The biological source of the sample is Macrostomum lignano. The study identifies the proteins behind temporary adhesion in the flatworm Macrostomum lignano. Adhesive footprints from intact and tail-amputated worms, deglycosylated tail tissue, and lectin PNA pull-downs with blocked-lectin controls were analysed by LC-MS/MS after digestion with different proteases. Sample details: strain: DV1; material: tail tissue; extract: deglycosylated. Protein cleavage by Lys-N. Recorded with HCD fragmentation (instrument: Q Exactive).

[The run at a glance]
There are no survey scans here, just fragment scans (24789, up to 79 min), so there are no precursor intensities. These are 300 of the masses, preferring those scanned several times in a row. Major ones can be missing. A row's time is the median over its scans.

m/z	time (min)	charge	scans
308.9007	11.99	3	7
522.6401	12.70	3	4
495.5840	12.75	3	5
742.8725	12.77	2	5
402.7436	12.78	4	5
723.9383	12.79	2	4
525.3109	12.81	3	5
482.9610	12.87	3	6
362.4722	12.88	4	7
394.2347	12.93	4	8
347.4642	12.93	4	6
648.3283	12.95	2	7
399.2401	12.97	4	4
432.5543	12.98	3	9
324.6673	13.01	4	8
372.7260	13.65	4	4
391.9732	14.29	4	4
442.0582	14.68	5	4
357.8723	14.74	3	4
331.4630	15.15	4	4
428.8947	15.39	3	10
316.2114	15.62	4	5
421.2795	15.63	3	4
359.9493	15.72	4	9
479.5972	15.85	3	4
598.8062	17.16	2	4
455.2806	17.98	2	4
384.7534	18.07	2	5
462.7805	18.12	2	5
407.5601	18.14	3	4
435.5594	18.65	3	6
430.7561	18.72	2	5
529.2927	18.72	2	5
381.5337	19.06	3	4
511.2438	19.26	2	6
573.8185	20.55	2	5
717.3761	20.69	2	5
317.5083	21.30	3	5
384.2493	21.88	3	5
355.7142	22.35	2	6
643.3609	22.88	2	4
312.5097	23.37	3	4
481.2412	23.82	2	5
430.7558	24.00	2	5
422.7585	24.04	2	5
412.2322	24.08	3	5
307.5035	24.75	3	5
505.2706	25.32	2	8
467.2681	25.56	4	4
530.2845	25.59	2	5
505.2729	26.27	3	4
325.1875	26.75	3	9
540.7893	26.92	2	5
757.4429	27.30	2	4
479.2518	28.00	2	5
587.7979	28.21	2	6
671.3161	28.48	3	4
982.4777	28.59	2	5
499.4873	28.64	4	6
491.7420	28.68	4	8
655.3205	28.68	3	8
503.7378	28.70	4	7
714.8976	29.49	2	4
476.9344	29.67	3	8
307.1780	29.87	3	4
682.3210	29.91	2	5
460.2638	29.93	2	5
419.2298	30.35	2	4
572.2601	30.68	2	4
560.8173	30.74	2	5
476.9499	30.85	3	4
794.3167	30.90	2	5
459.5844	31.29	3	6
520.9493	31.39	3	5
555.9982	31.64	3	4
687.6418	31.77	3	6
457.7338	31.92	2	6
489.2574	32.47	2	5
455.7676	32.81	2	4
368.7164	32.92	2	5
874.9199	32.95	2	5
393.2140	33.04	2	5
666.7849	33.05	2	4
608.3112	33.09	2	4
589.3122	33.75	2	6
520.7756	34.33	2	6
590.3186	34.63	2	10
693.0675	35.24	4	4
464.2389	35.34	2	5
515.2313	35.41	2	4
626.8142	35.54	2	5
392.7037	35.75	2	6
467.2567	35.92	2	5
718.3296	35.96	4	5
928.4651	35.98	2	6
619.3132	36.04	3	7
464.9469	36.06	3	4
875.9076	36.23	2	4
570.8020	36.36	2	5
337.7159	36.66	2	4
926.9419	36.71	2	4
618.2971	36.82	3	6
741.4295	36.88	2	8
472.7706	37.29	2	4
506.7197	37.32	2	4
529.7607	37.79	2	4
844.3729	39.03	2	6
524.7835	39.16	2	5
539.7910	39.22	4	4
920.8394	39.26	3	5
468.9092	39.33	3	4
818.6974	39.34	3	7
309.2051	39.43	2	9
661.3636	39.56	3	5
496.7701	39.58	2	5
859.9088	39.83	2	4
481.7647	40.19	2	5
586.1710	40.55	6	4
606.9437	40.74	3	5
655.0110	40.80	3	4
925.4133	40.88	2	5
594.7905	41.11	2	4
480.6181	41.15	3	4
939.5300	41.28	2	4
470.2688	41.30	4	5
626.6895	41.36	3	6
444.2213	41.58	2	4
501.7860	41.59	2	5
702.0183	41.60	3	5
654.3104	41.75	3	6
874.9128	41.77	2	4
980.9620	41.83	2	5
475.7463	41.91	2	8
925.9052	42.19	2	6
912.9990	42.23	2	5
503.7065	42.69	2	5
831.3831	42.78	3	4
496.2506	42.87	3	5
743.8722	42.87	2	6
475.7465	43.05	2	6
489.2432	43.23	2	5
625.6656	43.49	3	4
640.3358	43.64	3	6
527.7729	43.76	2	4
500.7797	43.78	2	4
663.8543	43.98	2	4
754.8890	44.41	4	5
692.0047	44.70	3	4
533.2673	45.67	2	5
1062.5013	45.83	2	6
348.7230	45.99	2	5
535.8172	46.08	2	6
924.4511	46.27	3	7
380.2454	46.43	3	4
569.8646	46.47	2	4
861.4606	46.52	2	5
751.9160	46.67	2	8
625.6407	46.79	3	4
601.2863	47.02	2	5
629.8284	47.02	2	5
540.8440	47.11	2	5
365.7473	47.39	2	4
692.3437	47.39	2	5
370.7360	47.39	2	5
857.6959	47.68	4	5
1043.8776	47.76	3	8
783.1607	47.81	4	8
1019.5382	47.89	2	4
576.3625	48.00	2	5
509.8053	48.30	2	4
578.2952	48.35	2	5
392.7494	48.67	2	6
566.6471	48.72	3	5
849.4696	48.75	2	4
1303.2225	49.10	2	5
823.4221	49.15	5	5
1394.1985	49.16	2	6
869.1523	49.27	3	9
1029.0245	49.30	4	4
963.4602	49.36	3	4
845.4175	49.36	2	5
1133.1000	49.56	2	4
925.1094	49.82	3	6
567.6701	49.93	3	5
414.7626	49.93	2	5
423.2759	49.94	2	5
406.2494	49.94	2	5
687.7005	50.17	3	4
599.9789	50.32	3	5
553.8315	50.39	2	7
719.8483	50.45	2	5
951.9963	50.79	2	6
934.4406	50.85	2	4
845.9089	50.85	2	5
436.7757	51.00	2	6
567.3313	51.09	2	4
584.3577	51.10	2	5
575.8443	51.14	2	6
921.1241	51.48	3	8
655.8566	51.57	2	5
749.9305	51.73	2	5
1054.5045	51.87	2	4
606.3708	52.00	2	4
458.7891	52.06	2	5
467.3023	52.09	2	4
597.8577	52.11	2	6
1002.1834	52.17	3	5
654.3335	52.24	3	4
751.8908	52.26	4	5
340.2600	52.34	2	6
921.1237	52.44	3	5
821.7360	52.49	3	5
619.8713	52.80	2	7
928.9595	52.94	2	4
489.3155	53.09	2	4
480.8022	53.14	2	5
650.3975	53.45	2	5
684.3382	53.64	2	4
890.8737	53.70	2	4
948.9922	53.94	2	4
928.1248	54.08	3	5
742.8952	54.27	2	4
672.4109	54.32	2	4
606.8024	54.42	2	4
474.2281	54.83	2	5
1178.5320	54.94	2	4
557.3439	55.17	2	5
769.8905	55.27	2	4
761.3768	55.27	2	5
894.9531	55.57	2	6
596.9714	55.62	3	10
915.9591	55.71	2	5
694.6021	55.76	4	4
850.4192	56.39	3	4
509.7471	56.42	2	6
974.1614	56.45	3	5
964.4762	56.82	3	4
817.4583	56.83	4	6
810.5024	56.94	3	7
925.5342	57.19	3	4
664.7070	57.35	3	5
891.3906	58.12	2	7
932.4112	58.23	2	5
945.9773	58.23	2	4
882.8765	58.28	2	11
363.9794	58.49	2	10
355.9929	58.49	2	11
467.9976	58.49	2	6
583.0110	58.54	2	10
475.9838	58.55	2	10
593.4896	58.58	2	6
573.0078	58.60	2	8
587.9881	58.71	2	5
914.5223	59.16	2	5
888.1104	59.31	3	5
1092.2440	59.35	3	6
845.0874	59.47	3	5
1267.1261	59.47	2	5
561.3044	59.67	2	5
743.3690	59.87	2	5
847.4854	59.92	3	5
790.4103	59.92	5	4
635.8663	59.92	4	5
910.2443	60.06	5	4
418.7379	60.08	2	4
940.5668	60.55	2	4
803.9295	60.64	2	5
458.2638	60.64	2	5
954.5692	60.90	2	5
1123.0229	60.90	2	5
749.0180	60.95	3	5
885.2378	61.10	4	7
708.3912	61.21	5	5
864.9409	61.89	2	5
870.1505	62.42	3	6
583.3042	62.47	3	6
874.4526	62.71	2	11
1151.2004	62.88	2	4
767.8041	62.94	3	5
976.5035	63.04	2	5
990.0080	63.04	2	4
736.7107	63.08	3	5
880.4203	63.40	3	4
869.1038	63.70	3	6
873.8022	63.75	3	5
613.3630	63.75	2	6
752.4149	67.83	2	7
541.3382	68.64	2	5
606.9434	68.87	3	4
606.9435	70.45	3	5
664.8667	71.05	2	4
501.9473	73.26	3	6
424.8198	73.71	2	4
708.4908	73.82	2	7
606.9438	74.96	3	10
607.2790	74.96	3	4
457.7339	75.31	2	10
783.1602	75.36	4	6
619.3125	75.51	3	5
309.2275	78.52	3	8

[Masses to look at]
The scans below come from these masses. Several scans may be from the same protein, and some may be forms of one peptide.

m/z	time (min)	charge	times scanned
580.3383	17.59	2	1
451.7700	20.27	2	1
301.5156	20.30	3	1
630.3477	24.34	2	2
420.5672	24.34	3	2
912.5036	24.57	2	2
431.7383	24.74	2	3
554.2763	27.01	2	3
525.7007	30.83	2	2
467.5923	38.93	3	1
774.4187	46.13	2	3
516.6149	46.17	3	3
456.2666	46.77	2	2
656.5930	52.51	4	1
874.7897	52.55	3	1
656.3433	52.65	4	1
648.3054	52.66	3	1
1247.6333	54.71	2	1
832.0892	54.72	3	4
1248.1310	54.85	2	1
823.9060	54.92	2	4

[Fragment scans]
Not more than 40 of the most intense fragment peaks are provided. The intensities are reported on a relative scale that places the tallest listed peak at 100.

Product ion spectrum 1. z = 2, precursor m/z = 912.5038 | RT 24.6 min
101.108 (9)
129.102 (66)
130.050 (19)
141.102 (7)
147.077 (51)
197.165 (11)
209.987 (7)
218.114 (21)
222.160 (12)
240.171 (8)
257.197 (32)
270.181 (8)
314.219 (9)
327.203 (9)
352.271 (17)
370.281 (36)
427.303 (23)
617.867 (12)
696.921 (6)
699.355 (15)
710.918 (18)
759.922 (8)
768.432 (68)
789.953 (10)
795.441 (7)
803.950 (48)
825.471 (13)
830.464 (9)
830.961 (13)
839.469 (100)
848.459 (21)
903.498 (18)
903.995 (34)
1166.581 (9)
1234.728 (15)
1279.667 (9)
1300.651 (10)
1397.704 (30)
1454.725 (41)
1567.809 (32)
Annotated peaks: 147.077 is y1 +Q; 218.114 is y2 +A; 1300.651 is y12; 1397.704 is y13 +P; 699.355 is y13(2+); 1454.725 is y14 +G; 1567.809 is y15 +L; 848.459 is y16(2+) +K; 257.197 is b2 +KK; 370.281 is b3 +L; 427.303 is b4 +G; 1234.728 is b11; 617.867 is b11(2+); 710.918 is b13(2+) +SV; 768.432 is b14(2+) +D; 803.950 is b15(2+) +A; 839.469 is b16(2+) +A; 130.050 is y1-NH3; 240.171 is b2-NH3; 352.271 is b3-H2O; 759.922 is b14-NH3(2+); 795.441 is b15-NH3(2+); 830.464 is b16-H2O(2+); 830.961 is b16-NH3(2+); 101.108 is a1; 903.498 is parent-H2O(2+); 903.995 is parent-NH3(2+)
Candidates: {"KKLGPPTQRLDSVDAAQ": "99%"}
Source protein: Protein disulfide-isomerase (A0A1I8HRX2)

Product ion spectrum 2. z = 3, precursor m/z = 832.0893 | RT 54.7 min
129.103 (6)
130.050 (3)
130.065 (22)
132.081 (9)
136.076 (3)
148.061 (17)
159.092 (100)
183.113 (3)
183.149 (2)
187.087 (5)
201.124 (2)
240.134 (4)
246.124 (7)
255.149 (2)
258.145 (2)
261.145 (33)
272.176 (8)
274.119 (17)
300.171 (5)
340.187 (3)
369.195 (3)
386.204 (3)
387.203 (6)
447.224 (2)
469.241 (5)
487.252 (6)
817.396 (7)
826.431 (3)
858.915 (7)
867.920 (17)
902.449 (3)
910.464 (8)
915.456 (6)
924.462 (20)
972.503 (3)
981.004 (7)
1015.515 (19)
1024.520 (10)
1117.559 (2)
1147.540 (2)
Annotated peaks: 148.061 is y1 +E; 261.145 is y2 +L; 447.224 is y3 +W; 258.145 is b2 +KE; 386.204 is b3 +Q; 487.252 is b4 +T; 826.431 is b7 +PIE; 817.396 is b15(2+); 867.920 is b16(2+) +T; 924.462 is b17(2+) +I; 981.004 is b18(2+) +I; 1024.520 is b19(2+) +S; 1117.559 is b20(2+) +W; 130.050 is y1-H2O; 240.134 is b2-H2O; 469.241 is b4-H2O; 858.915 is b16-H2O(2+); 915.456 is b17-H2O(2+); 1015.515 is b19-H2O(2+); 183.113 is internal IS-H2O; 201.124 is internal IS; 246.124 is internal SW-CO; 272.176 is internal WL-CO; 274.119 is internal SW; 300.171 is internal WL; 340.187 is internal PIE; 369.195 is internal ISW-H2O; 387.203 is internal ISW; 136.076 is imm Y; 159.092 is imm W
Candidates: {"KEQTPIEYSGGRTADTIISWLE": "99%"}
Source protein: Protein disulfide-isomerase (A0A1I8HRX2)

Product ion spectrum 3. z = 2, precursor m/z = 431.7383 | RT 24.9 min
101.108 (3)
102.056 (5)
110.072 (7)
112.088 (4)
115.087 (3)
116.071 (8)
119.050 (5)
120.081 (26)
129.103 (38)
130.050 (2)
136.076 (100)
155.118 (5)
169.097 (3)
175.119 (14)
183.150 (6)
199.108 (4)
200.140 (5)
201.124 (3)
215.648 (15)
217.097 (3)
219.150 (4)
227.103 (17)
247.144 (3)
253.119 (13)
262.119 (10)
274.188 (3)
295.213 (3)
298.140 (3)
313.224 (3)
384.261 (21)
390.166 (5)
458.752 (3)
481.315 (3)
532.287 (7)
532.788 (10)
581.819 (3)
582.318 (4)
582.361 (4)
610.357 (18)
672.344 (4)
Annotated peaks: 253.119 is y2 +YA; 200.140 is b2 +KA; 313.224 is b3 +L; 384.261 is b4 +A; 481.315 is b5 +P; 610.357 is b6 +E; 295.213 is b3-H2O; 101.108 is a1; 582.361 is a6; 169.097 is internal AP; 199.108 is internal PE-CO; 227.103 is internal PE; 298.140 is internal APE; 390.166 is internal PEY; 102.056 is imm E; 136.076 is imm Y
Candidates: {"KALAPEYA": "99%"}
Source protein: Protein disulfide-isomerase (A0A1I8HRX2)

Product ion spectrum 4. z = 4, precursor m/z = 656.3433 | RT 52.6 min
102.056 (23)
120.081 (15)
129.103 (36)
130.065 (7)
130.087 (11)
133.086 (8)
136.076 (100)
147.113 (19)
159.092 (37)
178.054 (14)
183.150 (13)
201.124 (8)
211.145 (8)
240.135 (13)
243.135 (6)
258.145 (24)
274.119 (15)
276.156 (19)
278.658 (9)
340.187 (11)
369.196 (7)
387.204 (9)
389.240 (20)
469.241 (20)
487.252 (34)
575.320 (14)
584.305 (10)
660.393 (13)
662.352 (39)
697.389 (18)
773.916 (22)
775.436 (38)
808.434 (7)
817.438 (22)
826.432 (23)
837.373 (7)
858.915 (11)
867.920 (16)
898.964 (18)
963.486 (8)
Compared with scan 2, this peptide measures about 128.10 Da heavier. Recurring here: that scan's b2, b4, b7 and b16(2+). Shifted by that mass: scan 2's y1 to 276.156 (y2 here), y2 to 389.240 (y3 here), y3 to 575.320 (y4 here).
Annotated peaks: 147.113 is y1 +K; 276.156 is y2 +E; 389.240 is y3 +L; 575.320 is y4 +W; 662.352 is y5 +S; 775.436 is y6 +I; 773.916 is y14(2+); 817.438 is y15(2+) +S; 898.964 is y16(2+) +Y; 963.486 is y17(2+) +E; 258.145 is b2 +KE; 487.252 is b4 +QT; 584.305 is b5 +P; 697.389 is b6 +I; 826.432 is b7 +E; 867.920 is b16(2+); 129.103 is y1-H2O; 130.087 is y1-NH3; 240.135 is b2-H2O; 469.241 is b4-H2O; 858.915 is b16-H2O(2+); 183.150 is internal PI-CO; 201.124 is internal IS; 211.145 is internal PI; 243.135 is internal IE; 274.119 is internal SW; 340.187 is internal PIE; 369.196 is internal ISW-H2O; 387.204 is internal ISW; 102.056 is imm E; 136.076 is imm Y; 159.092 is imm W
Candidates: {"KEQTPIEYSGGRTADTIISWLEK": "99%"}
Source protein: Protein disulfide-isomerase (A0A1I8HRX2)

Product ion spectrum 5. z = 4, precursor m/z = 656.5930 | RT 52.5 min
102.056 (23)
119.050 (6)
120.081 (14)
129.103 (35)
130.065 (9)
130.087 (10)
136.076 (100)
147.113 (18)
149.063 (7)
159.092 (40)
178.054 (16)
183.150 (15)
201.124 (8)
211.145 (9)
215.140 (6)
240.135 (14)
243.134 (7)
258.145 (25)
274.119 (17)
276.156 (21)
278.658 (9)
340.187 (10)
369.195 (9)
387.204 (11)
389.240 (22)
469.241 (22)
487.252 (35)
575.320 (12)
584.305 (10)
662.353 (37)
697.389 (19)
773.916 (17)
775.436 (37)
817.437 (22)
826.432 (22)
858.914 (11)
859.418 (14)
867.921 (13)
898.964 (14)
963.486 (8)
Annotated peaks: 147.113 is y1 +K; 276.156 is y2 +E; 389.240 is y3 +L; 575.320 is y4 +W; 662.353 is y5 +S; 775.436 is y6 +I; 773.916 is y14(2+); 817.437 is y15(2+) +S; 898.964 is y16(2+) +Y; 963.486 is y17(2+) +E; 258.145 is b2 +KE; 487.252 is b4 +QT; 584.305 is b5 +P; 697.389 is b6 +I; 826.432 is b7 +E; 867.921 is b16(2+); 129.103 is y1-H2O; 130.087 is y1-NH3; 240.135 is b2-H2O; 469.241 is b4-H2O; 858.914 is b16-H2O(2+); 183.150 is internal PI-CO; 201.124 is internal IS; 211.145 is internal PI; 215.140 is internal TI; 243.134 is internal IE; 274.119 is internal SW; 340.187 is internal PIE; 369.195 is internal ISW-H2O; 387.204 is internal ISW; 102.056 is imm E; 136.076 is imm Y; 159.092 is imm W; 859.418 is b16-H2O(2+) iso1
Candidates: {"KEQTPIEYSGGRTADTIISWLEK as its M+1 isotope": "99%"}
Source protein: Protein disulfide-isomerase (A0A1I8HRX2)

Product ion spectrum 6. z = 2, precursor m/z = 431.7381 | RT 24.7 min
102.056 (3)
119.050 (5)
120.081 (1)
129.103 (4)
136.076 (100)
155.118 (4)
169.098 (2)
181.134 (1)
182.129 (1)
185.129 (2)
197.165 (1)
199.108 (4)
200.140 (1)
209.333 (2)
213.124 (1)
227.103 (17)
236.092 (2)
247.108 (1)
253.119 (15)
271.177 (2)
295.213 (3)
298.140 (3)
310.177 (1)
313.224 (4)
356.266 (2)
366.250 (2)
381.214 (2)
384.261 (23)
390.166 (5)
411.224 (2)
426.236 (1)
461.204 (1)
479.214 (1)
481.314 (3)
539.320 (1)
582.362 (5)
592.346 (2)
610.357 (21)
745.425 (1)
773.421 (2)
Same precursor as scan 3 and at about the same time. The peaks in common include that scan's b2, b3, b4, b5, b6 and y2.
Annotated peaks: 253.119 is y2 +YA; 479.214 is y4 +PE; 200.140 is b2 +KA; 313.224 is b3 +L; 384.261 is b4 +A; 481.314 is b5 +P; 610.357 is b6 +E; 773.421 is b7 +Y; 461.204 is y4-H2O; 182.129 is b2-H2O; 295.213 is b3-H2O; 366.250 is b4-H2O; 592.346 is b6-H2O; 356.266 is a4; 582.362 is a6; 745.425 is a7; 169.098 is internal AP; 185.129 is internal AL; 199.108 is internal PE-CO; 227.103 is internal PE; 298.140 is internal APE; 390.166 is internal PEY; 411.224 is internal LAPE; 102.056 is imm E; 136.076 is imm Y
Candidates: {"KALAPEYA": "99%"}
Source protein: Protein disulfide-isomerase (A0A1I8HRX2)

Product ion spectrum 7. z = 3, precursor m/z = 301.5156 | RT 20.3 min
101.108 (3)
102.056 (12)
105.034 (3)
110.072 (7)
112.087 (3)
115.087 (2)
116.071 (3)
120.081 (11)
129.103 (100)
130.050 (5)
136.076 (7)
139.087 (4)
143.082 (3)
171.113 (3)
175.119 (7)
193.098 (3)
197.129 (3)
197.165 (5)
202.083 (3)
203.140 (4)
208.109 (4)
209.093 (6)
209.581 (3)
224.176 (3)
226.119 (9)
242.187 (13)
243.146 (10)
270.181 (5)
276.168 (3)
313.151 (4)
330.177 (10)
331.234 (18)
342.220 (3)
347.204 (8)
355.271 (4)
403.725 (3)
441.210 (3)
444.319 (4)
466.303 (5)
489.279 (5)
Annotated peaks: 203.140 is y2 +LA; 331.234 is y3 +K; 444.319 is y4 +I; 243.146 is b2 +KN; 330.177 is b3 +S; 226.119 is b2-NH3; 313.151 is b3-NH3; 441.210 is b4-H2O; 101.108 is a1; 355.271 is internal IKL; 102.056 is imm E
Candidates: {"KNSEIKLA": "99%"}
Source protein: Protein disulfide-isomerase (A0A1I8HRX2)

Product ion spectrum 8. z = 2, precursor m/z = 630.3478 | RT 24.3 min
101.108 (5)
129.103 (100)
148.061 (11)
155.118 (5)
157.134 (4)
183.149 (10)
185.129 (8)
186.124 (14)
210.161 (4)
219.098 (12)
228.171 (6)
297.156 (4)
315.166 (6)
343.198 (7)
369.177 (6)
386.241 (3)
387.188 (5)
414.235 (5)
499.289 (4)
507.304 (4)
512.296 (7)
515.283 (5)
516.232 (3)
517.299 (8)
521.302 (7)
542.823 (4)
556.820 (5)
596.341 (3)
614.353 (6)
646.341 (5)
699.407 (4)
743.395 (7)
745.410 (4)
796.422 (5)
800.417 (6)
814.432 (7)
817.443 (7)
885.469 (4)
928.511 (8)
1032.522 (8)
Annotated peaks: 148.061 is y1 +E; 219.098 is y2 +A; 517.299 is y5 +GKL; 646.341 is y6 +E; 745.410 is y7 +V; 1032.522 is y10 +DAT; 228.171 is b2 +KV; 343.198 is b3 +D; 414.235 is b4 +A; 515.283 is b5 +T; 614.353 is b6 +V; 743.395 is b7 +E; 800.417 is b8 +G; 928.511 is b9 +K; 521.302 is b10(2+) +L; 556.820 is b11(2+) +A; 499.289 is y5-H2O; 210.161 is b2-H2O; 596.341 is b6-H2O; 512.296 is b10-H2O(2+); 101.108 is a1; 386.241 is a4; 157.134 is internal LA-CO; 185.129 is internal LA; 186.124 is internal GK; 297.156 is internal EGK-H2O; 315.166 is internal EGK; 387.188 is internal VDAT
Candidates: {"KVDATVEGKLAE": "99%"}
Source protein: Protein disulfide-isomerase (A0A1I8HRX2)

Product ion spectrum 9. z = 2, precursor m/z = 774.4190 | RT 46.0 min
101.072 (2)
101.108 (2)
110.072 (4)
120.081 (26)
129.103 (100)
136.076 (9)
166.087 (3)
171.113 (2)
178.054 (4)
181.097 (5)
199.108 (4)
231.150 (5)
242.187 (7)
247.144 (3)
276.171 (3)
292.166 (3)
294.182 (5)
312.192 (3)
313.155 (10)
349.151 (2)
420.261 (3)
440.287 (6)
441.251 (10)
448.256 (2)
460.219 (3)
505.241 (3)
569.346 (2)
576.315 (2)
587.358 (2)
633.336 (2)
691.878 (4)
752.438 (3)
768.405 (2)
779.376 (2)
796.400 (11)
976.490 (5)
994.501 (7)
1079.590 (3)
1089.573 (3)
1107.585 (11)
Annotated peaks: 166.087 is y1 +F; 313.155 is y2 +F; 441.251 is y3 +K; 752.438 is y6 +PTI; 292.166 is b2 +KY; 448.256 is b4 +GV; 576.315 is b5 +Q; 633.336 is b6 +G; 796.400 is b7 +Y; 994.501 is b9 +PT; 1107.585 is b10 +I; 691.878 is b12(2+) +KF; 779.376 is b7-NH3; 976.490 is b9-H2O; 1089.573 is b10-H2O; 101.108 is a1; 420.261 is a4; 768.405 is a7; 1079.590 is a10; 171.113 is internal PT-CO; 181.097 is internal PT-H2O; 199.108 is internal PT; 242.187 is internal IK; 276.171 is internal KF; 294.182 is internal PTI-H2O; 312.192 is internal PTI; 349.151 is internal QGY; 440.287 is internal PTIK; 587.358 is internal PTIKF; 101.072 is imm Q; 120.081 is imm F; 136.076 is imm Y
Candidates: {"KYGVQGYPTIKFF": "99%"}
Source protein: Protein disulfide-isomerase (A0A1I8HRX2)

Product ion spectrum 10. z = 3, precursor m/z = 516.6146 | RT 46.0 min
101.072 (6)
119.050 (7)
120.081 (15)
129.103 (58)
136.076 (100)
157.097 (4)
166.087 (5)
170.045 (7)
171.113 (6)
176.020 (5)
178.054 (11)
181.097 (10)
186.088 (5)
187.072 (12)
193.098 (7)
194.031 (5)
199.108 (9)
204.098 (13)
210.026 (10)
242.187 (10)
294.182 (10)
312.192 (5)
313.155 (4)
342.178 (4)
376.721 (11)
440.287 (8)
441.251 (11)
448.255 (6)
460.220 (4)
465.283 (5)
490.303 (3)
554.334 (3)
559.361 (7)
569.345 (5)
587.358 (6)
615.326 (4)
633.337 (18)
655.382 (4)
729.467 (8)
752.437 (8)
Same neutral mass as scan 9, at another charge and at about the same time. Shared peaks include scan 9's b4, b6, y1, y2, y3 and y6.
Annotated peaks: 166.087 is y1 +F; 313.155 is y2 +F; 441.251 is y3 +K; 554.334 is y4 +I; 655.382 is y5 +T; 752.437 is y6 +P; 376.721 is y6(2+); 448.255 is b4; 633.337 is b6 +QG; 615.326 is b6-H2O; 129.103 is internal GV-CO; 157.097 is internal GV; 171.113 is internal PT-CO; 181.097 is internal PT-H2O; 186.088 is internal QG; 199.108 is internal PT; 242.187 is internal IK; 294.182 is internal PTI-H2O; 312.192 is internal PTI; 342.178 is internal GVQG; 440.287 is internal PTIK; 490.303 is internal TIKF; 587.358 is internal PTIKF; 101.072 is imm Q; 120.081 is imm F; 136.076 is imm Y
Candidates: {"KYGVQGYPTIKFF": "99%"}
Source protein: Protein disulfide-isomerase (A0A1I8HRX2)

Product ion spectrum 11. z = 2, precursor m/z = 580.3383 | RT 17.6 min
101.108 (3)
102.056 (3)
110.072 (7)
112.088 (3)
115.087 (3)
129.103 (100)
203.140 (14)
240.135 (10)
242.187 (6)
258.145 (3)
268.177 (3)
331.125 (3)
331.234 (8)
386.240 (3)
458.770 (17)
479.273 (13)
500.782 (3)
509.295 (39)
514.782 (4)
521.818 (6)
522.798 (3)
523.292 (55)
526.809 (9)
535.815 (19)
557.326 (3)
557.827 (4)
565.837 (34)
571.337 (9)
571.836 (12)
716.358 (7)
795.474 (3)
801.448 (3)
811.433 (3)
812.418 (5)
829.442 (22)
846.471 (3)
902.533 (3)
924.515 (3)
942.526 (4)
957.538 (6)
Annotated peaks: 203.140 is y2 +LA; 331.234 is y3 +K; 902.533 is y8; 258.145 is b2 +KE; 386.240 is b3 +K; 716.358 is b6 +NSE; 829.442 is b7 +I; 957.538 is b8 +K; 479.273 is b8(2+); 535.815 is b9(2+) +L; 240.135 is b2-H2O; 811.433 is b7-H2O; 812.418 is b7-NH3; 526.809 is b9-H2O(2+); 101.108 is a1; 801.448 is a7; 571.337 is parent-H2O(2+); 331.125 is internal NSE; 102.056 is imm E; 571.836 is parent-H2O(2+) iso1
Candidates: {"KEKNSEIKLA": "99%"}
Source protein: Protein disulfide-isomerase (A0A1I8HRX2)

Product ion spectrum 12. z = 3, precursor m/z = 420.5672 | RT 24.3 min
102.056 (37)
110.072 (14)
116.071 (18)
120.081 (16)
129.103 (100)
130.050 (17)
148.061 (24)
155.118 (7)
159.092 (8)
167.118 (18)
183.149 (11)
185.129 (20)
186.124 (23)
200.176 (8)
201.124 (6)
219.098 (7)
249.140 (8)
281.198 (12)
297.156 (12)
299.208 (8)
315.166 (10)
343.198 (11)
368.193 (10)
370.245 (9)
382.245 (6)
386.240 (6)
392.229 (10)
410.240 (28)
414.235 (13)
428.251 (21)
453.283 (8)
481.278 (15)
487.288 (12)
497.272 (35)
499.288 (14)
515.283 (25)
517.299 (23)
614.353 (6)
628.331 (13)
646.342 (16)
Same neutral mass as scan 8, in a different charge state and at about the same time. Shared peaks include scan 8's b3, b4, b5, b6, y1, y2, y5 and y6.
Annotated peaks: 148.061 is y1 +E; 219.098 is y2 +A; 517.299 is y5 +GKL; 646.342 is y6 +E; 343.198 is b3 +KVD; 414.235 is b4 +A; 515.283 is b5 +T; 614.353 is b6 +V; 130.050 is y1-H2O; 499.288 is y5-H2O; 628.331 is y6-H2O; 497.272 is b5-H2O; 249.140 is b5-H2O(2+); 200.176 is a2; 386.240 is a4; 487.288 is a5; 297.156 is internal EGK-H2O; 299.208 is internal GKL; 315.166 is internal EGK; 370.245 is internal GKLA; 428.251 is internal EGKL; 102.056 is imm E
Candidates: {"KVDATVEGKLAE": "99%"}
Source protein: Protein disulfide-isomerase (A0A1I8HRX2)

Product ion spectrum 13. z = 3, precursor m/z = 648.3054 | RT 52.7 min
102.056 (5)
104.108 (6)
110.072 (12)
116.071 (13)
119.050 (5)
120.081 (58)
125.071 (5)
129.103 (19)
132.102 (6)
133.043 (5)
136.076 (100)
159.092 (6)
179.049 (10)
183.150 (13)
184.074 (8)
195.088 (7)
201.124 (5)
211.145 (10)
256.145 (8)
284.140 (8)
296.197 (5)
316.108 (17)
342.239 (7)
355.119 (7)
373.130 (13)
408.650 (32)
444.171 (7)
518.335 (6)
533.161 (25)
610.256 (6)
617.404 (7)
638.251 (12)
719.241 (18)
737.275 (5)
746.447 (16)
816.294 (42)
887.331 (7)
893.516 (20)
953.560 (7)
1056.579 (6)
Annotated peaks: 179.049 is y1 +C(+57.02); 316.108 is y2 +H; 373.130 is y3 +G; 533.161 is y4 +C(+57.02); 719.241 is y5 +W; 816.294 is y6 +P; 408.650 is y6(2+); 887.331 is y7 +A; 444.171 is y7(2+); 518.335 is b4; 617.404 is b5 +V; 746.447 is b6 +E; 893.516 is b7 +F; 1056.579 is b8 +Y; 355.119 is y3-H2O; 195.088 is internal GH; 256.145 is internal PW-CO; 284.140 is internal PW; 638.251 is internal PWC(+57.02)GH; 102.056 is imm E; 110.072 is imm H; 120.081 is imm F; 133.043 is imm C(cam); 136.076 is imm Y; 159.092 is imm W
Candidates: {"KYILVEFYAPWC(+57.02)GHC(+57.02)": "99%"}
Source protein: Protein disulfide-isomerase (A0A1I8HRX2)

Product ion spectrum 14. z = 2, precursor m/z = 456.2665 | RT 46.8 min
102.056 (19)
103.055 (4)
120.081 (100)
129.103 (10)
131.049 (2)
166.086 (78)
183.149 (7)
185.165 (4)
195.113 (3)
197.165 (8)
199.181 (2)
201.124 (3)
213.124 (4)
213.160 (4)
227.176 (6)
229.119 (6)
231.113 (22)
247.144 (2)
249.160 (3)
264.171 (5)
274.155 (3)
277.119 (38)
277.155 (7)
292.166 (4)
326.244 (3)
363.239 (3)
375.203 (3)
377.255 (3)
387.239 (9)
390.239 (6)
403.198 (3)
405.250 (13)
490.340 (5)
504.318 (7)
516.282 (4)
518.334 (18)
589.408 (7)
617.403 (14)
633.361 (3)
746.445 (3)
Against scan 13, the neutral mass is about 1031.38 Da lighter. The peaks in common include scan 13's b4, b5 and b6.
Annotated peaks: 166.086 is y1 +F; 292.166 is b2 +KY; 405.250 is b3 +I; 518.334 is b4 +L; 617.403 is b5 +V; 746.445 is b6 +E; 277.119 is y2-H2O; 274.155 is b2-H2O; 387.239 is b3-H2O; 264.171 is a2; 377.255 is a3; 490.340 is a4; 589.408 is a5; 185.165 is internal LV-CO; 199.181 is internal IL-CO; 201.124 is internal VE-CO; 213.160 is internal LV; 227.176 is internal IL; 229.119 is internal VE; 249.160 is internal YI-CO; 277.155 is internal YI; 326.244 is internal ILV; 390.239 is internal YIL; 102.056 is imm E; 120.081 is imm F
Candidates: {"KYILVEF": "95%"}
Source protein: Protein disulfide-isomerase (A0A1I8HRX2)

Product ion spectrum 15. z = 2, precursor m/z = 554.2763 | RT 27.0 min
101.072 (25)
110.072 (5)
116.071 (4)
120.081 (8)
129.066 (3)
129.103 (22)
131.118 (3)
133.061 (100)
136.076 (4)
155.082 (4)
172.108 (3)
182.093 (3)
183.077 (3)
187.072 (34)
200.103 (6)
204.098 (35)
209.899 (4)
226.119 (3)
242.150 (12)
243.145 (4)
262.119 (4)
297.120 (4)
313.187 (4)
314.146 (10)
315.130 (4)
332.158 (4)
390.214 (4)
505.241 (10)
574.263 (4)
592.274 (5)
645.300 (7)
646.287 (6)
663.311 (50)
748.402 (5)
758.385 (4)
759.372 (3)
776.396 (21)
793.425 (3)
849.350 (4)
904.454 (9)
Annotated peaks: 133.061 is y1 +N; 204.098 is y2 +A; 332.158 is y3 +Q; 243.145 is b2 +KN; 390.214 is b3 +F; 505.241 is b4 +D; 592.274 is b5 +S; 663.311 is b6 +A; 776.396 is b7 +L; 904.454 is b8 +Q; 187.072 is y2-NH3; 314.146 is y3-H2O; 315.130 is y3-NH3; 226.119 is b2-NH3; 574.263 is b5-H2O; 645.300 is b6-H2O; 646.287 is b6-NH3; 758.385 is b7-H2O; 759.372 is b7-NH3; 748.402 is a7; 172.108 is internal QA-CO; 200.103 is internal QA; 242.150 is internal LQ; 262.119 is internal NF; 313.187 is internal ALQ; 101.072 is imm Q; 120.081 is imm F
Candidates: {"KNFDSALQAN": "99%"}
Source protein: Protein disulfide-isomerase (A0A1I8HRX2)

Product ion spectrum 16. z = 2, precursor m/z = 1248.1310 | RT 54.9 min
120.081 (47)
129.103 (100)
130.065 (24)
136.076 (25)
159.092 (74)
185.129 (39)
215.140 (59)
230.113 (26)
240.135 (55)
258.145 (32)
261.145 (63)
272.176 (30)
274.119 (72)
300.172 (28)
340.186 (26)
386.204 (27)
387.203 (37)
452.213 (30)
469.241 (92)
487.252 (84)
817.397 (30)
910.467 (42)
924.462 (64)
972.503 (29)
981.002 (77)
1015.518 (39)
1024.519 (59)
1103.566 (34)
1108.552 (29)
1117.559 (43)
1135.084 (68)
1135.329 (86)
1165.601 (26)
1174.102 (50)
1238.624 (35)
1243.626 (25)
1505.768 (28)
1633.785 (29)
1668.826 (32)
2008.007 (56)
Annotated peaks: 261.145 is y2 +LE; 1505.768 is y14; 1668.826 is y15 +Y; 2008.007 is y18 +PIE; 258.145 is b2 +KE; 386.204 is b3 +Q; 487.252 is b4 +T; 1633.785 is b15; 817.397 is b15(2+); 924.462 is b17(2+) +TI; 981.002 is b18(2+) +I; 1024.519 is b19(2+) +S; 1117.559 is b20(2+) +W; 1174.102 is b21(2+) +L; 240.135 is b2-H2O; 469.241 is b4-H2O; 1015.518 is b19-H2O(2+); 1108.552 is b20-H2O(2+); 1238.624 is parent-H2O(2+); 215.140 is internal TI; 230.113 is internal QT; 272.176 is internal WL-CO; 274.119 is internal SW; 300.172 is internal WL; 340.186 is internal PIE; 387.203 is internal ISW; 136.076 is imm Y; 159.092 is imm W
Candidates: {"KEQTPIEYSGGRTADTIISWLE as its M+1 isotope": "99%"}
Source protein: Protein disulfide-isomerase (A0A1I8HRX2)

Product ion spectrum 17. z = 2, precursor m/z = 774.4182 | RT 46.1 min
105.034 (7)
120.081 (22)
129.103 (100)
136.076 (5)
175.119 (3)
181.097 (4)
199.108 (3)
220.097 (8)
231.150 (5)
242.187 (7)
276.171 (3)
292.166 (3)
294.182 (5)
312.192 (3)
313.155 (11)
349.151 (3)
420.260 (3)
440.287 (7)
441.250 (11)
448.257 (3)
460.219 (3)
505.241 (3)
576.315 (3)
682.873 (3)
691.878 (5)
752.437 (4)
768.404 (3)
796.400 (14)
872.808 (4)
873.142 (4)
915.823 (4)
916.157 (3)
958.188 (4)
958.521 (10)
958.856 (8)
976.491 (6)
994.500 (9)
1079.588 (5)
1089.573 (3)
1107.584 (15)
Same neutral mass as scan 10, at another charge and at about the same time. Recurring here: scan 10's b4, y2, y3 and y6.
Annotated peaks: 313.155 is y2 +FF; 441.250 is y3 +K; 752.437 is y6 +PTI; 292.166 is b2 +KY; 448.257 is b4 +GV; 576.315 is b5 +Q; 796.400 is b7 +GY; 994.500 is b9 +PT; 1107.584 is b10 +I; 691.878 is b12(2+) +KF; 976.491 is b9-H2O; 1089.573 is b10-H2O; 682.873 is b12-H2O(2+); 420.260 is a4; 768.404 is a7; 1079.588 is a10; 294.182 is internal PTI-H2O; 312.192 is internal PTI; 349.151 is internal QGY; 440.287 is internal PTIK; 120.081 is imm F; 136.076 is imm Y
Candidates: {"KYGVQGYPTIKFF": "99%"}
Source protein: Protein disulfide-isomerase (A0A1I8HRX2)

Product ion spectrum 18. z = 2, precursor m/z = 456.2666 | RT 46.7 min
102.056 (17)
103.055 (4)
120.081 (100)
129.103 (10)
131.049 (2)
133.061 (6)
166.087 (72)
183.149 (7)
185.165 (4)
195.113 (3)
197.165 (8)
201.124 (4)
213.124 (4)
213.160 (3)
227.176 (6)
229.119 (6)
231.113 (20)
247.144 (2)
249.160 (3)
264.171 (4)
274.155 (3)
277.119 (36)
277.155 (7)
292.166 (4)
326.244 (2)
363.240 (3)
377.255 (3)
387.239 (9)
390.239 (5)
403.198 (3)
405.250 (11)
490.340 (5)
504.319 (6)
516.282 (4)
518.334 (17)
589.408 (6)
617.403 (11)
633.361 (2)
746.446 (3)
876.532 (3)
Same precursor as scan 14 and at about the same time. Shared peaks include scan 14's b2, b3, b4, b5, b6 and y1.
Annotated peaks: 166.087 is y1 +F; 292.166 is b2 +KY; 405.250 is b3 +I; 518.334 is b4 +L; 617.403 is b5 +V; 746.446 is b6 +E; 277.119 is y2-H2O; 274.155 is b2-H2O; 387.239 is b3-H2O; 264.171 is a2; 377.255 is a3; 490.340 is a4; 589.408 is a5; 185.165 is internal LV-CO; 201.124 is internal VE-CO; 213.160 is internal LV; 227.176 is internal IL; 229.119 is internal VE; 249.160 is internal YI-CO; 277.155 is internal YI; 326.244 is internal ILV; 390.239 is internal YIL; 102.056 is imm E; 120.081 is imm F
Candidates: {"KYILVEF": "95%"}
Source protein: Protein disulfide-isomerase (A0A1I8HRX2)

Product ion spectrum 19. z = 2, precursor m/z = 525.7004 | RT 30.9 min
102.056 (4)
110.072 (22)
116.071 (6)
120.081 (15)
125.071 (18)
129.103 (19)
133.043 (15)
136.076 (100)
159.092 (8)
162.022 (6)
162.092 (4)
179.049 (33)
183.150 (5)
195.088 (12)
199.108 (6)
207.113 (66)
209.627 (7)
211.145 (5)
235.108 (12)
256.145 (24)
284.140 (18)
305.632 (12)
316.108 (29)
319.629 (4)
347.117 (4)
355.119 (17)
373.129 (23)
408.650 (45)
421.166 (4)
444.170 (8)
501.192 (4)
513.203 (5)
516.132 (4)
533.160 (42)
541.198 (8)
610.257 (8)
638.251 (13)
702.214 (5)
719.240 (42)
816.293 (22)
Relative to scan 13, this peptide measures about 892.51 Da lighter. Shared peaks include that scan's y1, y2, y3, y4, y5, y6, y6(2+) and y7(2+).
Annotated peaks: 179.049 is y1 +C(+57.02); 316.108 is y2 +H; 373.129 is y3 +G; 533.160 is y4 +C(+57.02); 719.240 is y5 +W; 816.293 is y6 +P; 408.650 is y6(2+); 444.170 is y7(2+) +A; 235.108 is b2 +YA; 355.119 is y3-H2O; 207.113 is a2; 195.088 is internal GH; 256.145 is internal PW-CO; 284.140 is internal PW; 347.117 is internal WC(+57.02); 501.192 is internal PWC(+57.02)G; 541.198 is internal WC(+57.02)GH; 638.251 is internal PWC(+57.02)GH; 110.072 is imm H; 133.043 is imm C(cam); 136.076 is imm Y; 159.092 is imm W
Candidates: {"YAPWC(+57.02)GHC(+57.02)": "99%"}
Source protein: Protein disulfide-isomerase (A0A1I8HRX2)

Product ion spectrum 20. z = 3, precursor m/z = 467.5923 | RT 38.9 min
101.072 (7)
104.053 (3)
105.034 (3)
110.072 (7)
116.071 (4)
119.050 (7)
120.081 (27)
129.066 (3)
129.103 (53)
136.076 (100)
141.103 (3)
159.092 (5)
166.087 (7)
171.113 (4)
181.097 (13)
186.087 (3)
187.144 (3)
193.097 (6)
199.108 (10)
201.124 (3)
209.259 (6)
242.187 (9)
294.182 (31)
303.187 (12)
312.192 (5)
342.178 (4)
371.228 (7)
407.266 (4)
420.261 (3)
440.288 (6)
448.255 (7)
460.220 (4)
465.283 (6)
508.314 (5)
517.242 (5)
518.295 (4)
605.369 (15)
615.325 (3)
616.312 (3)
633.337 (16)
Against scan 17, the neutral mass is about 147.07 Da lighter. Recurring here: scan 17's b4. Moved by the same mass: that scan's y2 to 166.087 (y1 here), y3 to 294.182 (y2 here), y6 to 605.369 (y5 here).
Annotated peaks: 166.087 is y1 +F; 294.182 is y2 +K; 407.266 is y3 +I; 508.314 is y4 +T; 605.369 is y5 +P; 303.187 is y5(2+); 448.255 is b4; 633.337 is b6 +QG; 615.325 is b6-H2O; 616.312 is b6-NH3; 420.261 is a4; 171.113 is internal PT-CO; 181.097 is internal PT-H2O; 186.087 is internal QG; 199.108 is internal PT; 242.187 is internal IK; 312.192 is internal PTI; 342.178 is internal GVQG; 440.288 is internal PTIK; 101.072 is imm Q; 120.081 is imm F; 136.076 is imm Y
Candidates: {"KYGVQGYPTIKF": "99%"}
Source protein: Protein disulfide-isomerase (A0A1I8HRX2)

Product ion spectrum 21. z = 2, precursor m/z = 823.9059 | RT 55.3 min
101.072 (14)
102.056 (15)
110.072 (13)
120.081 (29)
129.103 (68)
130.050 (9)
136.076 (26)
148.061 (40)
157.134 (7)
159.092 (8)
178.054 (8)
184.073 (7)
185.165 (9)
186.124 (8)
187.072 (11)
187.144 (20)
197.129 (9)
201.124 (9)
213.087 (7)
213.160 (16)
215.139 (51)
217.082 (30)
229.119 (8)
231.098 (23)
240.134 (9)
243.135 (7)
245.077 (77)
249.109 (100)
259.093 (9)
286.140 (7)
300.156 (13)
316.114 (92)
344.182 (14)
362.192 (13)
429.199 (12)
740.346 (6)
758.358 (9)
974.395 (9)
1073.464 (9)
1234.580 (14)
Annotated peaks: 148.061 is y1 +E; 249.109 is y2 +T; 362.192 is y3 +L; 245.077 is b2 +DE; 316.114 is b3 +A; 429.199 is b4 +I; 974.395 is b9; 1073.464 is b10 +V; 130.050 is y1-H2O; 231.098 is y2-H2O; 344.182 is y3-H2O; 217.082 is a2; 185.165 is internal VL-CO; 187.072 is internal EG; 187.144 is internal IT-CO; 197.129 is internal IT-H2O; 213.160 is internal VL; 215.139 is internal IT; 259.093 is internal EE; 286.140 is internal EGV; 102.056 is imm E
Candidates: {"DEAITEEEGVLVLTE": "99%"}
Source protein: Protein disulfide-isomerase (A0A1I8HRX2)

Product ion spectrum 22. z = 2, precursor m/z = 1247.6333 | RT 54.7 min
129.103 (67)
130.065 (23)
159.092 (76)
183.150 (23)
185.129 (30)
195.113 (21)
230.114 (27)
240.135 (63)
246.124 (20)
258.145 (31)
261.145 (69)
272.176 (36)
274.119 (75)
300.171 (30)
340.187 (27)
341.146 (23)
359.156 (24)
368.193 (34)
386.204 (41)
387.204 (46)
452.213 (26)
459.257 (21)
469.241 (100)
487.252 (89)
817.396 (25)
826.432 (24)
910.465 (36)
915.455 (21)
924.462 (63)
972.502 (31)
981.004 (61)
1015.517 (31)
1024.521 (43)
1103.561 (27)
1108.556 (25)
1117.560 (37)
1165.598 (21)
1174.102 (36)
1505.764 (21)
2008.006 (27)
Same neutral mass as scan 2, in a different charge state and at about the same time. The peaks in common include scan 2's b4, b7, b15(2+), b17(2+), b18(2+), b19(2+), b20(2+) and y2.
Annotated peaks: 261.145 is y2 +LE; 1505.764 is y14; 2008.006 is y18; 258.145 is b2 +KE; 386.204 is b3 +Q; 487.252 is b4 +T; 826.432 is b7 +PIE; 817.396 is b15(2+); 924.462 is b17(2+) +TI; 981.004 is b18(2+) +I; 1024.521 is b19(2+) +S; 1117.560 is b20(2+) +W; 1174.102 is b21(2+) +L; 240.135 is b2-H2O; 368.193 is b3-H2O; 469.241 is b4-H2O; 915.455 is b17-H2O(2+); 1015.517 is b19-H2O(2+); 1108.556 is b20-H2O(2+); 1165.598 is b21-NH3(2+); 459.257 is a4; 230.114 is internal QT; 246.124 is internal SW-CO; 272.176 is internal WL-CO; 274.119 is internal SW; 300.171 is internal WL; 340.187 is internal PIE; 341.146 is internal EQT-H2O; 359.156 is internal EQT; 387.204 is internal ISW; 159.092 is imm W
Candidates: {"KEQTPIEYSGGRTADTIISWLE": "99%"}
Source protein: Protein disulfide-isomerase (A0A1I8HRX2)

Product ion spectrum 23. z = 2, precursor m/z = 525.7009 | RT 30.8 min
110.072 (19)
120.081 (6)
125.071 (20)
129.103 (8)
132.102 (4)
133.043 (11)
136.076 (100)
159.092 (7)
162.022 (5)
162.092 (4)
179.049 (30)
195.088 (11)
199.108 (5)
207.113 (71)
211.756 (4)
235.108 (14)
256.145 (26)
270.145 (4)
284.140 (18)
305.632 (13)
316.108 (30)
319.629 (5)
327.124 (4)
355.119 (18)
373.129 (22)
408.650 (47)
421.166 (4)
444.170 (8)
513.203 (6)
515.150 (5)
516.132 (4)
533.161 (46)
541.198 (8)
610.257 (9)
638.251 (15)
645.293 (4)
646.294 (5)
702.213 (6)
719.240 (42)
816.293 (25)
The same precursor as scan 19 and at about the same time. Recurring here: scan 19's y1, y2, y3, y4, y5, y6, y6(2+) and y7(2+).
Annotated peaks: 179.049 is y1 +C(+57.02); 316.108 is y2 +H; 373.129 is y3 +G; 533.161 is y4 +C(+57.02); 719.240 is y5 +W; 816.293 is y6 +P; 408.650 is y6(2+); 444.170 is y7(2+) +A; 235.108 is b2 +YA; 355.119 is y3-H2O; 515.150 is y4-H2O; 207.113 is a2; 195.088 is internal GH; 256.145 is internal PW-CO; 284.140 is internal PW; 541.198 is internal WC(+57.02)GH; 638.251 is internal PWC(+57.02)GH; 110.072 is imm H; 133.043 is imm C(cam); 136.076 is imm Y; 159.092 is imm W
Candidates: {"YAPWC(+57.02)GHC(+57.02)": "99%"}
Source protein: Protein disulfide-isomerase (A0A1I8HRX2)

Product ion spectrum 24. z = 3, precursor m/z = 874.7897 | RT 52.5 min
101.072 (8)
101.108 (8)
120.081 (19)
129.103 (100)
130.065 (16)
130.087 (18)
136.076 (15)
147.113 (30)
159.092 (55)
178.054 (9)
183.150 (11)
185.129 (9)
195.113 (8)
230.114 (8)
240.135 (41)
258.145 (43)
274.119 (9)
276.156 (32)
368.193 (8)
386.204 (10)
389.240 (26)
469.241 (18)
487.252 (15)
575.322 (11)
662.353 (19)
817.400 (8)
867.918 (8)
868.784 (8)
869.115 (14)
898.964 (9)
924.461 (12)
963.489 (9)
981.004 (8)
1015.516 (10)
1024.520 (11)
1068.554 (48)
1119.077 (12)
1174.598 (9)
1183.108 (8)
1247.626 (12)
Same neutral mass as scan 4, at another charge and at about the same time. Recurring here: scan 4's b16(2+), y1, y2, y3, y4, y5, y16(2+) and y17(2+).
Annotated peaks: 147.113 is y1 +K; 276.156 is y2 +E; 389.240 is y3 +L; 575.322 is y4 +W; 662.353 is y5 +S; 898.964 is y16(2+); 963.489 is y17(2+) +E; 1068.554 is y19(2+) +PI; 1119.077 is y20(2+) +T; 1183.108 is y21(2+) +Q; 1247.626 is y22(2+) +E; 258.145 is b2 +KE; 386.204 is b3 +Q; 487.252 is b4 +T; 817.400 is b15(2+); 867.918 is b16(2+) +T; 924.461 is b17(2+) +I; 981.004 is b18(2+) +I; 1024.520 is b19(2+) +S; 129.103 is y1-H2O; 130.087 is y1-NH3; 1174.598 is y21-NH3(2+); 240.135 is b2-H2O; 368.193 is b3-H2O; 469.241 is b4-H2O; 1015.516 is b19-H2O(2+); 101.108 is a1; 868.784 is parent-H2O(3+); 869.115 is parent-NH3(3+); 230.114 is internal QT; 274.119 is internal SW; 101.072 is imm Q; 136.076 is imm Y; 159.092 is imm W
Candidates: {"KEQTPIEYSGGRTADTIISWLEK": "99%"}
Source protein: Protein disulfide-isomerase (A0A1I8HRX2)

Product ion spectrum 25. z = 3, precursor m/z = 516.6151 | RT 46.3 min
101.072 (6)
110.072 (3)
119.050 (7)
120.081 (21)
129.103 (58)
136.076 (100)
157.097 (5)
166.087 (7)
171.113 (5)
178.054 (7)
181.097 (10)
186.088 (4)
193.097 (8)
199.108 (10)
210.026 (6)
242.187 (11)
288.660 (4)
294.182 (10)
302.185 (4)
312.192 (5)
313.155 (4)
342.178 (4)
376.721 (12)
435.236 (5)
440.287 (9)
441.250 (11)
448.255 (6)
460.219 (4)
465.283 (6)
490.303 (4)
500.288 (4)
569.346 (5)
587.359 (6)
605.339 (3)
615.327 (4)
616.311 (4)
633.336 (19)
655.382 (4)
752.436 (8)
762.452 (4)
The same neutral mass as scan 9, at another charge and at about the same time. The peaks in common include scan 9's b4, b6, y1, y2, y3 and y6.
Annotated peaks: 166.087 is y1 +F; 313.155 is y2 +F; 441.250 is y3 +K; 655.382 is y5 +TI; 752.436 is y6 +P; 376.721 is y6(2+); 448.255 is b4; 288.660 is b5(2+) +Q; 633.336 is b6 +G; 615.327 is b6-H2O; 616.311 is b6-NH3; 605.339 is a6; 129.103 is internal GV-CO; 157.097 is internal GV; 171.113 is internal PT-CO; 181.097 is internal PT-H2O; 186.088 is internal QG; 199.108 is internal PT; 242.187 is internal IK; 294.182 is internal PTI-H2O; 312.192 is internal PTI; 342.178 is internal GVQG; 440.287 is internal PTIK; 490.303 is internal TIKF; 587.359 is internal PTIKF; 101.072 is imm Q; 120.081 is imm F; 136.076 is imm Y
Candidates: {"KYGVQGYPTIKFF": "99%"}
Source protein: Protein disulfide-isomerase (A0A1I8HRX2)

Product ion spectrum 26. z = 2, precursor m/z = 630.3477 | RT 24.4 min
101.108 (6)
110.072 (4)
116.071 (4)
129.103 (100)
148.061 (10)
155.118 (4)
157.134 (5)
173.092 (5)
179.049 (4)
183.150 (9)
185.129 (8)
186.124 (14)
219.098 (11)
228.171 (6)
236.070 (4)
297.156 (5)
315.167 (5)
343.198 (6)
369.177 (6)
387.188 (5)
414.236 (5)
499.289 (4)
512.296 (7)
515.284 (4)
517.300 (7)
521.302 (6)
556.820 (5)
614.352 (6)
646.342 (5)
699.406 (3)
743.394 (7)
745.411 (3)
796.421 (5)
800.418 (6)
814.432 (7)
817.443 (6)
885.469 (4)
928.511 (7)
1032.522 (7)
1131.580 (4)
The same precursor as scan 8 and at about the same time. Shared peaks include that scan's b10(2+), b11(2+), y1, y2, y5, y6, y7 and y10.
Annotated peaks: 148.061 is y1 +E; 219.098 is y2 +A; 517.300 is y5 +GKL; 646.342 is y6 +E; 745.411 is y7 +V; 1032.522 is y10 +DAT; 228.171 is b2 +KV; 343.198 is b3 +D; 414.236 is b4 +A; 515.284 is b5 +T; 614.352 is b6 +V; 743.394 is b7 +E; 800.418 is b8 +G; 928.511 is b9 +K; 521.302 is b10(2+) +L; 556.820 is b11(2+) +A; 499.289 is y5-H2O; 512.296 is b10-H2O(2+); 101.108 is a1; 297.156 is internal EGK-H2O; 315.167 is internal EGK; 387.188 is internal VDAT
Candidates: {"KVDATVEGKLAE": "99%"}
Source protein: Protein disulfide-isomerase (A0A1I8HRX2)

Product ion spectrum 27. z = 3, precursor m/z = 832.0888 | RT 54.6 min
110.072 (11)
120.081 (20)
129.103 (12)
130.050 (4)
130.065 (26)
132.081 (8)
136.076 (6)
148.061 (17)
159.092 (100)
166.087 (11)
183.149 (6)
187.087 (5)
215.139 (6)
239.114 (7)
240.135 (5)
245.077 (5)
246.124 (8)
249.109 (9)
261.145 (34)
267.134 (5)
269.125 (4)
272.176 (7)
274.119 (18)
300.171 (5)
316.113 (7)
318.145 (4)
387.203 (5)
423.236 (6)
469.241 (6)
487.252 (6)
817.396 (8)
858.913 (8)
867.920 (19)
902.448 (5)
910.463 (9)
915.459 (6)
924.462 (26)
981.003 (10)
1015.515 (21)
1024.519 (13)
Same precursor as scan 2 and at about the same time. Recurring here: scan 2's b4, b15(2+), b16(2+), b17(2+), b18(2+), b19(2+), y1 and y2.
Annotated peaks: 148.061 is y1 +E; 261.145 is y2 +L; 487.252 is b4; 817.396 is b15(2+); 867.920 is b16(2+) +T; 924.462 is b17(2+) +I; 981.003 is b18(2+) +I; 1024.519 is b19(2+) +S; 130.050 is y1-H2O; 240.135 is b2-H2O; 469.241 is b4-H2O; 858.913 is b16-H2O(2+); 915.459 is b17-H2O(2+); 1015.515 is b19-H2O(2+); 215.139 is internal TI; 246.124 is internal SW-CO; 272.176 is internal WL-CO; 274.119 is internal SW; 300.171 is internal WL; 387.203 is internal ISW; 136.076 is imm Y; 159.092 is imm W
Candidates: {"KEQTPIEYSGGRTADTIISWLE": "90%"}
Source protein: Protein disulfide-isomerase (A0A1I8HRX2)

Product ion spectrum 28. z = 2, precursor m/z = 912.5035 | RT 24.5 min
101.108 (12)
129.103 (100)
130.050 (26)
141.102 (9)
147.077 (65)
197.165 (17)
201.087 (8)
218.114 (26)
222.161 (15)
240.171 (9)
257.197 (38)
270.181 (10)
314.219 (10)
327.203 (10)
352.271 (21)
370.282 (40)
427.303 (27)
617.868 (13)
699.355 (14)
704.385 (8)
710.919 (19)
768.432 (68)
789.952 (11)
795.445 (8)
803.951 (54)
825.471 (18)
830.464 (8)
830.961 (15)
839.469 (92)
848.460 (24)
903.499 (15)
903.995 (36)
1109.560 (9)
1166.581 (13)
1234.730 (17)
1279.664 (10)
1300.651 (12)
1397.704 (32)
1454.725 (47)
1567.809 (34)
The same precursor as scan 1 and at about the same time. The peaks in common include scan 1's y1, y2, y12, y13, y13(2+), y14, y15 and y16(2+).
Annotated peaks: 147.077 is y1 +Q; 218.114 is y2 +A; 1300.651 is y12; 1397.704 is y13 +P; 699.355 is y13(2+); 1454.725 is y14 +G; 1567.809 is y15 +L; 848.460 is y16(2+) +K; 257.197 is b2 +KK; 370.282 is b3 +L; 427.303 is b4 +G; 1234.730 is b11; 617.868 is b11(2+); 710.919 is b13(2+) +SV; 768.432 is b14(2+) +D; 803.951 is b15(2+) +A; 839.469 is b16(2+) +A; 130.050 is y1-NH3; 201.087 is y2-NH3; 240.171 is b2-NH3; 352.271 is b3-H2O; 830.464 is b16-H2O(2+); 830.961 is b16-NH3(2+); 101.108 is a1; 903.499 is parent-H2O(2+); 903.995 is parent-NH3(2+)
Candidates: {"KKLGPPTQRLDSVDAAQ": "99%"}
Source protein: Protein disulfide-isomerase (A0A1I8HRX2)

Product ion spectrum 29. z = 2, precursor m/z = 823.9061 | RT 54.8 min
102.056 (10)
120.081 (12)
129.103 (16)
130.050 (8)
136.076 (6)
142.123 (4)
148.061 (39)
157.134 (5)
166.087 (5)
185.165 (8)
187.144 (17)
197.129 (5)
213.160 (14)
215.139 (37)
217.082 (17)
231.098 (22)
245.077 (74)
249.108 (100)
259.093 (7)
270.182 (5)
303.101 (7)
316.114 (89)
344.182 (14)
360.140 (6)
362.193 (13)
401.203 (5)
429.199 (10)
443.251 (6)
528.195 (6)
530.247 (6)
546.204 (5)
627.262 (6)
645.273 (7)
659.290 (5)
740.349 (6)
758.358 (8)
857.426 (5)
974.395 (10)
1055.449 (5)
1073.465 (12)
The same precursor as scan 21 and at about the same time. The peaks in common include that scan's b2, b3, b4, b9, b10, y1, y2 and y3.
Annotated peaks: 148.061 is y1 +E; 249.108 is y2 +T; 362.193 is y3 +L; 245.077 is b2 +DE; 316.114 is b3 +A; 429.199 is b4 +I; 530.247 is b5 +T; 659.290 is b6 +E; 974.395 is b9 +EEG; 1073.465 is b10 +V; 130.050 is y1-H2O; 231.098 is y2-H2O; 344.182 is y3-H2O; 443.251 is y4-H2O; 1055.449 is b10-H2O; 217.082 is a2; 401.203 is a4; 185.165 is internal VL-CO; 187.144 is internal IT-CO; 197.129 is internal IT-H2O; 213.160 is internal VL; 215.139 is internal IT; 259.093 is internal EE; 270.182 is internal GVL; 360.140 is internal TEE; 102.056 is imm E
Candidates: {"DEAITEEEGVLVLTE": "99%"}
Source protein: Protein disulfide-isomerase (A0A1I8HRX2)

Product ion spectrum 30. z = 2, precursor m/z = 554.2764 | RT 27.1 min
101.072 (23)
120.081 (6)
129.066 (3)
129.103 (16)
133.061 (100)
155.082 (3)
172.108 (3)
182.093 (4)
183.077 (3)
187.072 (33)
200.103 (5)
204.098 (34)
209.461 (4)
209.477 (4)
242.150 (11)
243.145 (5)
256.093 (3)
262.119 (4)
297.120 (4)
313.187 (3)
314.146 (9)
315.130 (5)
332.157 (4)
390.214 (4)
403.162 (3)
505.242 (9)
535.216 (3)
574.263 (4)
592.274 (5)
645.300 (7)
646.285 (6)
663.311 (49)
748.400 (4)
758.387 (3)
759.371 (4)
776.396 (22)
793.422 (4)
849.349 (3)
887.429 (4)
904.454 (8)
Same precursor as scan 15 and at about the same time. The peaks in common include scan 15's b4, b5, b6, b7, b8, y1, y2 and y3.
Annotated peaks: 133.061 is y1 +N; 204.098 is y2 +A; 332.157 is y3 +Q; 243.145 is b2 +KN; 390.214 is b3 +F; 505.242 is b4 +D; 592.274 is b5 +S; 663.311 is b6 +A; 776.396 is b7 +L; 904.454 is b8 +Q; 187.072 is y2-NH3; 314.146 is y3-H2O; 315.130 is y3-NH3; 574.263 is b5-H2O; 645.300 is b6-H2O; 646.285 is b6-NH3; 758.387 is b7-H2O; 759.371 is b7-NH3; 887.429 is b8-NH3; 748.400 is a7; 172.108 is internal QA-CO; 200.103 is internal QA; 242.150 is internal LQ; 262.119 is internal NF; 313.187 is internal ALQ; 101.072 is imm Q; 120.081 is imm F
Candidates: {"KNFDSALQAN": "99%"}
Source protein: Protein disulfide-isomerase (A0A1I8HRX2)

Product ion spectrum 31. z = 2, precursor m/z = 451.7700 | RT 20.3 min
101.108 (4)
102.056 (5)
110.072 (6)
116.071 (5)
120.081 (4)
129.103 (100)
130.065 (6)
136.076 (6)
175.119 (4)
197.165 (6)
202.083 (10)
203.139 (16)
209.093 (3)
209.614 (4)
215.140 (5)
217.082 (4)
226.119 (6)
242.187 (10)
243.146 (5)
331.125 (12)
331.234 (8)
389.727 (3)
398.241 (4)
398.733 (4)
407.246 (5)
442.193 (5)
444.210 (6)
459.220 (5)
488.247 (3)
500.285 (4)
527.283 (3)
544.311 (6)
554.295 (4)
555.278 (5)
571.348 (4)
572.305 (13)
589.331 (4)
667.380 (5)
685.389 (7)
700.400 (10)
Same neutral mass as scan 7, at another charge and at about the same time. Shared peaks include scan 7's b2, y2 and y3.
Annotated peaks: 203.139 is y2 +LA; 331.234 is y3 +K; 243.146 is b2 +KN; 459.220 is b4 +SE; 572.305 is b5 +I; 700.400 is b6 +K; 407.246 is b7(2+) +L; 226.119 is b2-NH3; 442.193 is b4-NH3; 554.295 is b5-H2O; 555.278 is b5-NH3; 398.241 is b7-H2O(2+); 398.733 is b7-NH3(2+); 101.108 is a1; 544.311 is a5; 331.125 is internal NSE; 444.210 is internal NSEI; 102.056 is imm E
Candidates: {"KNSEIKLA": "99%"}
Source protein: Protein disulfide-isomerase (A0A1I8HRX2)

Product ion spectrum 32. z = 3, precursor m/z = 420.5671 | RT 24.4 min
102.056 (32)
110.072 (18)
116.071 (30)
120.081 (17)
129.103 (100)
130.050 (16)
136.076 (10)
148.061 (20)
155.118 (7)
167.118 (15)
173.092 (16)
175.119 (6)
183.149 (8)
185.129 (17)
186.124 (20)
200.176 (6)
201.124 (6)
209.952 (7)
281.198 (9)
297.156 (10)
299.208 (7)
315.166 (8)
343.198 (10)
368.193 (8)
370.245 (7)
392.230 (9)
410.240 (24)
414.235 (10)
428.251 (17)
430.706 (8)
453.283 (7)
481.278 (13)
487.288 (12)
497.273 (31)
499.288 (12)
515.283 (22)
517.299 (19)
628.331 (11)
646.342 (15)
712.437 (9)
Same precursor as scan 12 and at about the same time. Recurring here: that scan's b3, b4, b5, y1, y5 and y6.
Annotated peaks: 148.061 is y1 +E; 517.299 is y5; 646.342 is y6 +E; 343.198 is b3 +KVD; 414.235 is b4 +A; 515.283 is b5 +T; 130.050 is y1-H2O; 499.288 is y5-H2O; 628.331 is y6-H2O; 497.273 is b5-H2O; 200.176 is a2; 487.288 is a5; 297.156 is internal EGK-H2O; 299.208 is internal GKL; 315.166 is internal EGK; 370.245 is internal GKLA; 428.251 is internal EGKL; 102.056 is imm E
Candidates: {"KVDATVEGKLAE": "99%"}
Source protein: Protein disulfide-isomerase (A0A1I8HRX2)

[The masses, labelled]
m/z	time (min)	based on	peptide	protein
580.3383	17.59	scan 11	KEKNSEIKLA	Protein disulfide-isomerase (A0A1I8HRX2)
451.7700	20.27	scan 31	KNSEIKLA	Protein disulfide-isomerase (A0A1I8HRX2)
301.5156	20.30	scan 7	KNSEIKLA	Protein disulfide-isomerase (A0A1I8HRX2)
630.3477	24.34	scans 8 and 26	KVDATVEGKLAE	Protein disulfide-isomerase (A0A1I8HRX2)
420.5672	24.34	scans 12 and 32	KVDATVEGKLAE	Protein disulfide-isomerase (A0A1I8HRX2)
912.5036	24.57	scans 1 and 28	KKLGPPTQRLDSVDAAQ	Protein disulfide-isomerase (A0A1I8HRX2)
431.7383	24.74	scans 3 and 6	KALAPEYA	Protein disulfide-isomerase (A0A1I8HRX2)
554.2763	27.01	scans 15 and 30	KNFDSALQAN	Protein disulfide-isomerase (A0A1I8HRX2)
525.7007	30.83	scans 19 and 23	YAPWC(+57.02)GHC(+57.02)	Protein disulfide-isomerase (A0A1I8HRX2)
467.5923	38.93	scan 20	KYGVQGYPTIKF	Protein disulfide-isomerase (A0A1I8HRX2)
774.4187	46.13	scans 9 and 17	KYGVQGYPTIKFF	Protein disulfide-isomerase (A0A1I8HRX2)
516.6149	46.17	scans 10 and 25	KYGVQGYPTIKFF	Protein disulfide-isomerase (A0A1I8HRX2)
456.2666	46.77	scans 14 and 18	KYILVEF	Protein disulfide-isomerase (A0A1I8HRX2)
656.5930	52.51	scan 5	KEQTPIEYSGGRTADTIISWLEK as its M+1 isotope	Protein disulfide-isomerase (A0A1I8HRX2)
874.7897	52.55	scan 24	KEQTPIEYSGGRTADTIISWLEK	Protein disulfide-isomerase (A0A1I8HRX2)
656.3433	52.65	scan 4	KEQTPIEYSGGRTADTIISWLEK	Protein disulfide-isomerase (A0A1I8HRX2)
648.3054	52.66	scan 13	KYILVEFYAPWC(+57.02)GHC(+57.02)	Protein disulfide-isomerase (A0A1I8HRX2)
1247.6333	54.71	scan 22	KEQTPIEYSGGRTADTIISWLE	Protein disulfide-isomerase (A0A1I8HRX2)
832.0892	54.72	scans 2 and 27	KEQTPIEYSGGRTADTIISWLE	Protein disulfide-isomerase (A0A1I8HRX2)
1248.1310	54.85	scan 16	KEQTPIEYSGGRTADTIISWLE as its M+1 isotope	Protein disulfide-isomerase (A0A1I8HRX2)
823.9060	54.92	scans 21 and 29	DEAITEEEGVLVLTE	Protein disulfide-isomerase (A0A1I8HRX2)

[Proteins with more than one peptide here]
- Scans 1, 2, 3, 4, 5, 6, 7, 8, 9, 10, 11, 12, 13, 14, 15, 16, 17, 18, 19, 20, 21, 22, 23, 24, 25, 26, 27, 28, 29, 30, 31 and 32: 14 peptides of Protein disulfide-isomerase (A0A1I8HRX2). These scans cover residues 19-66 and 73-146 of its 493 residues.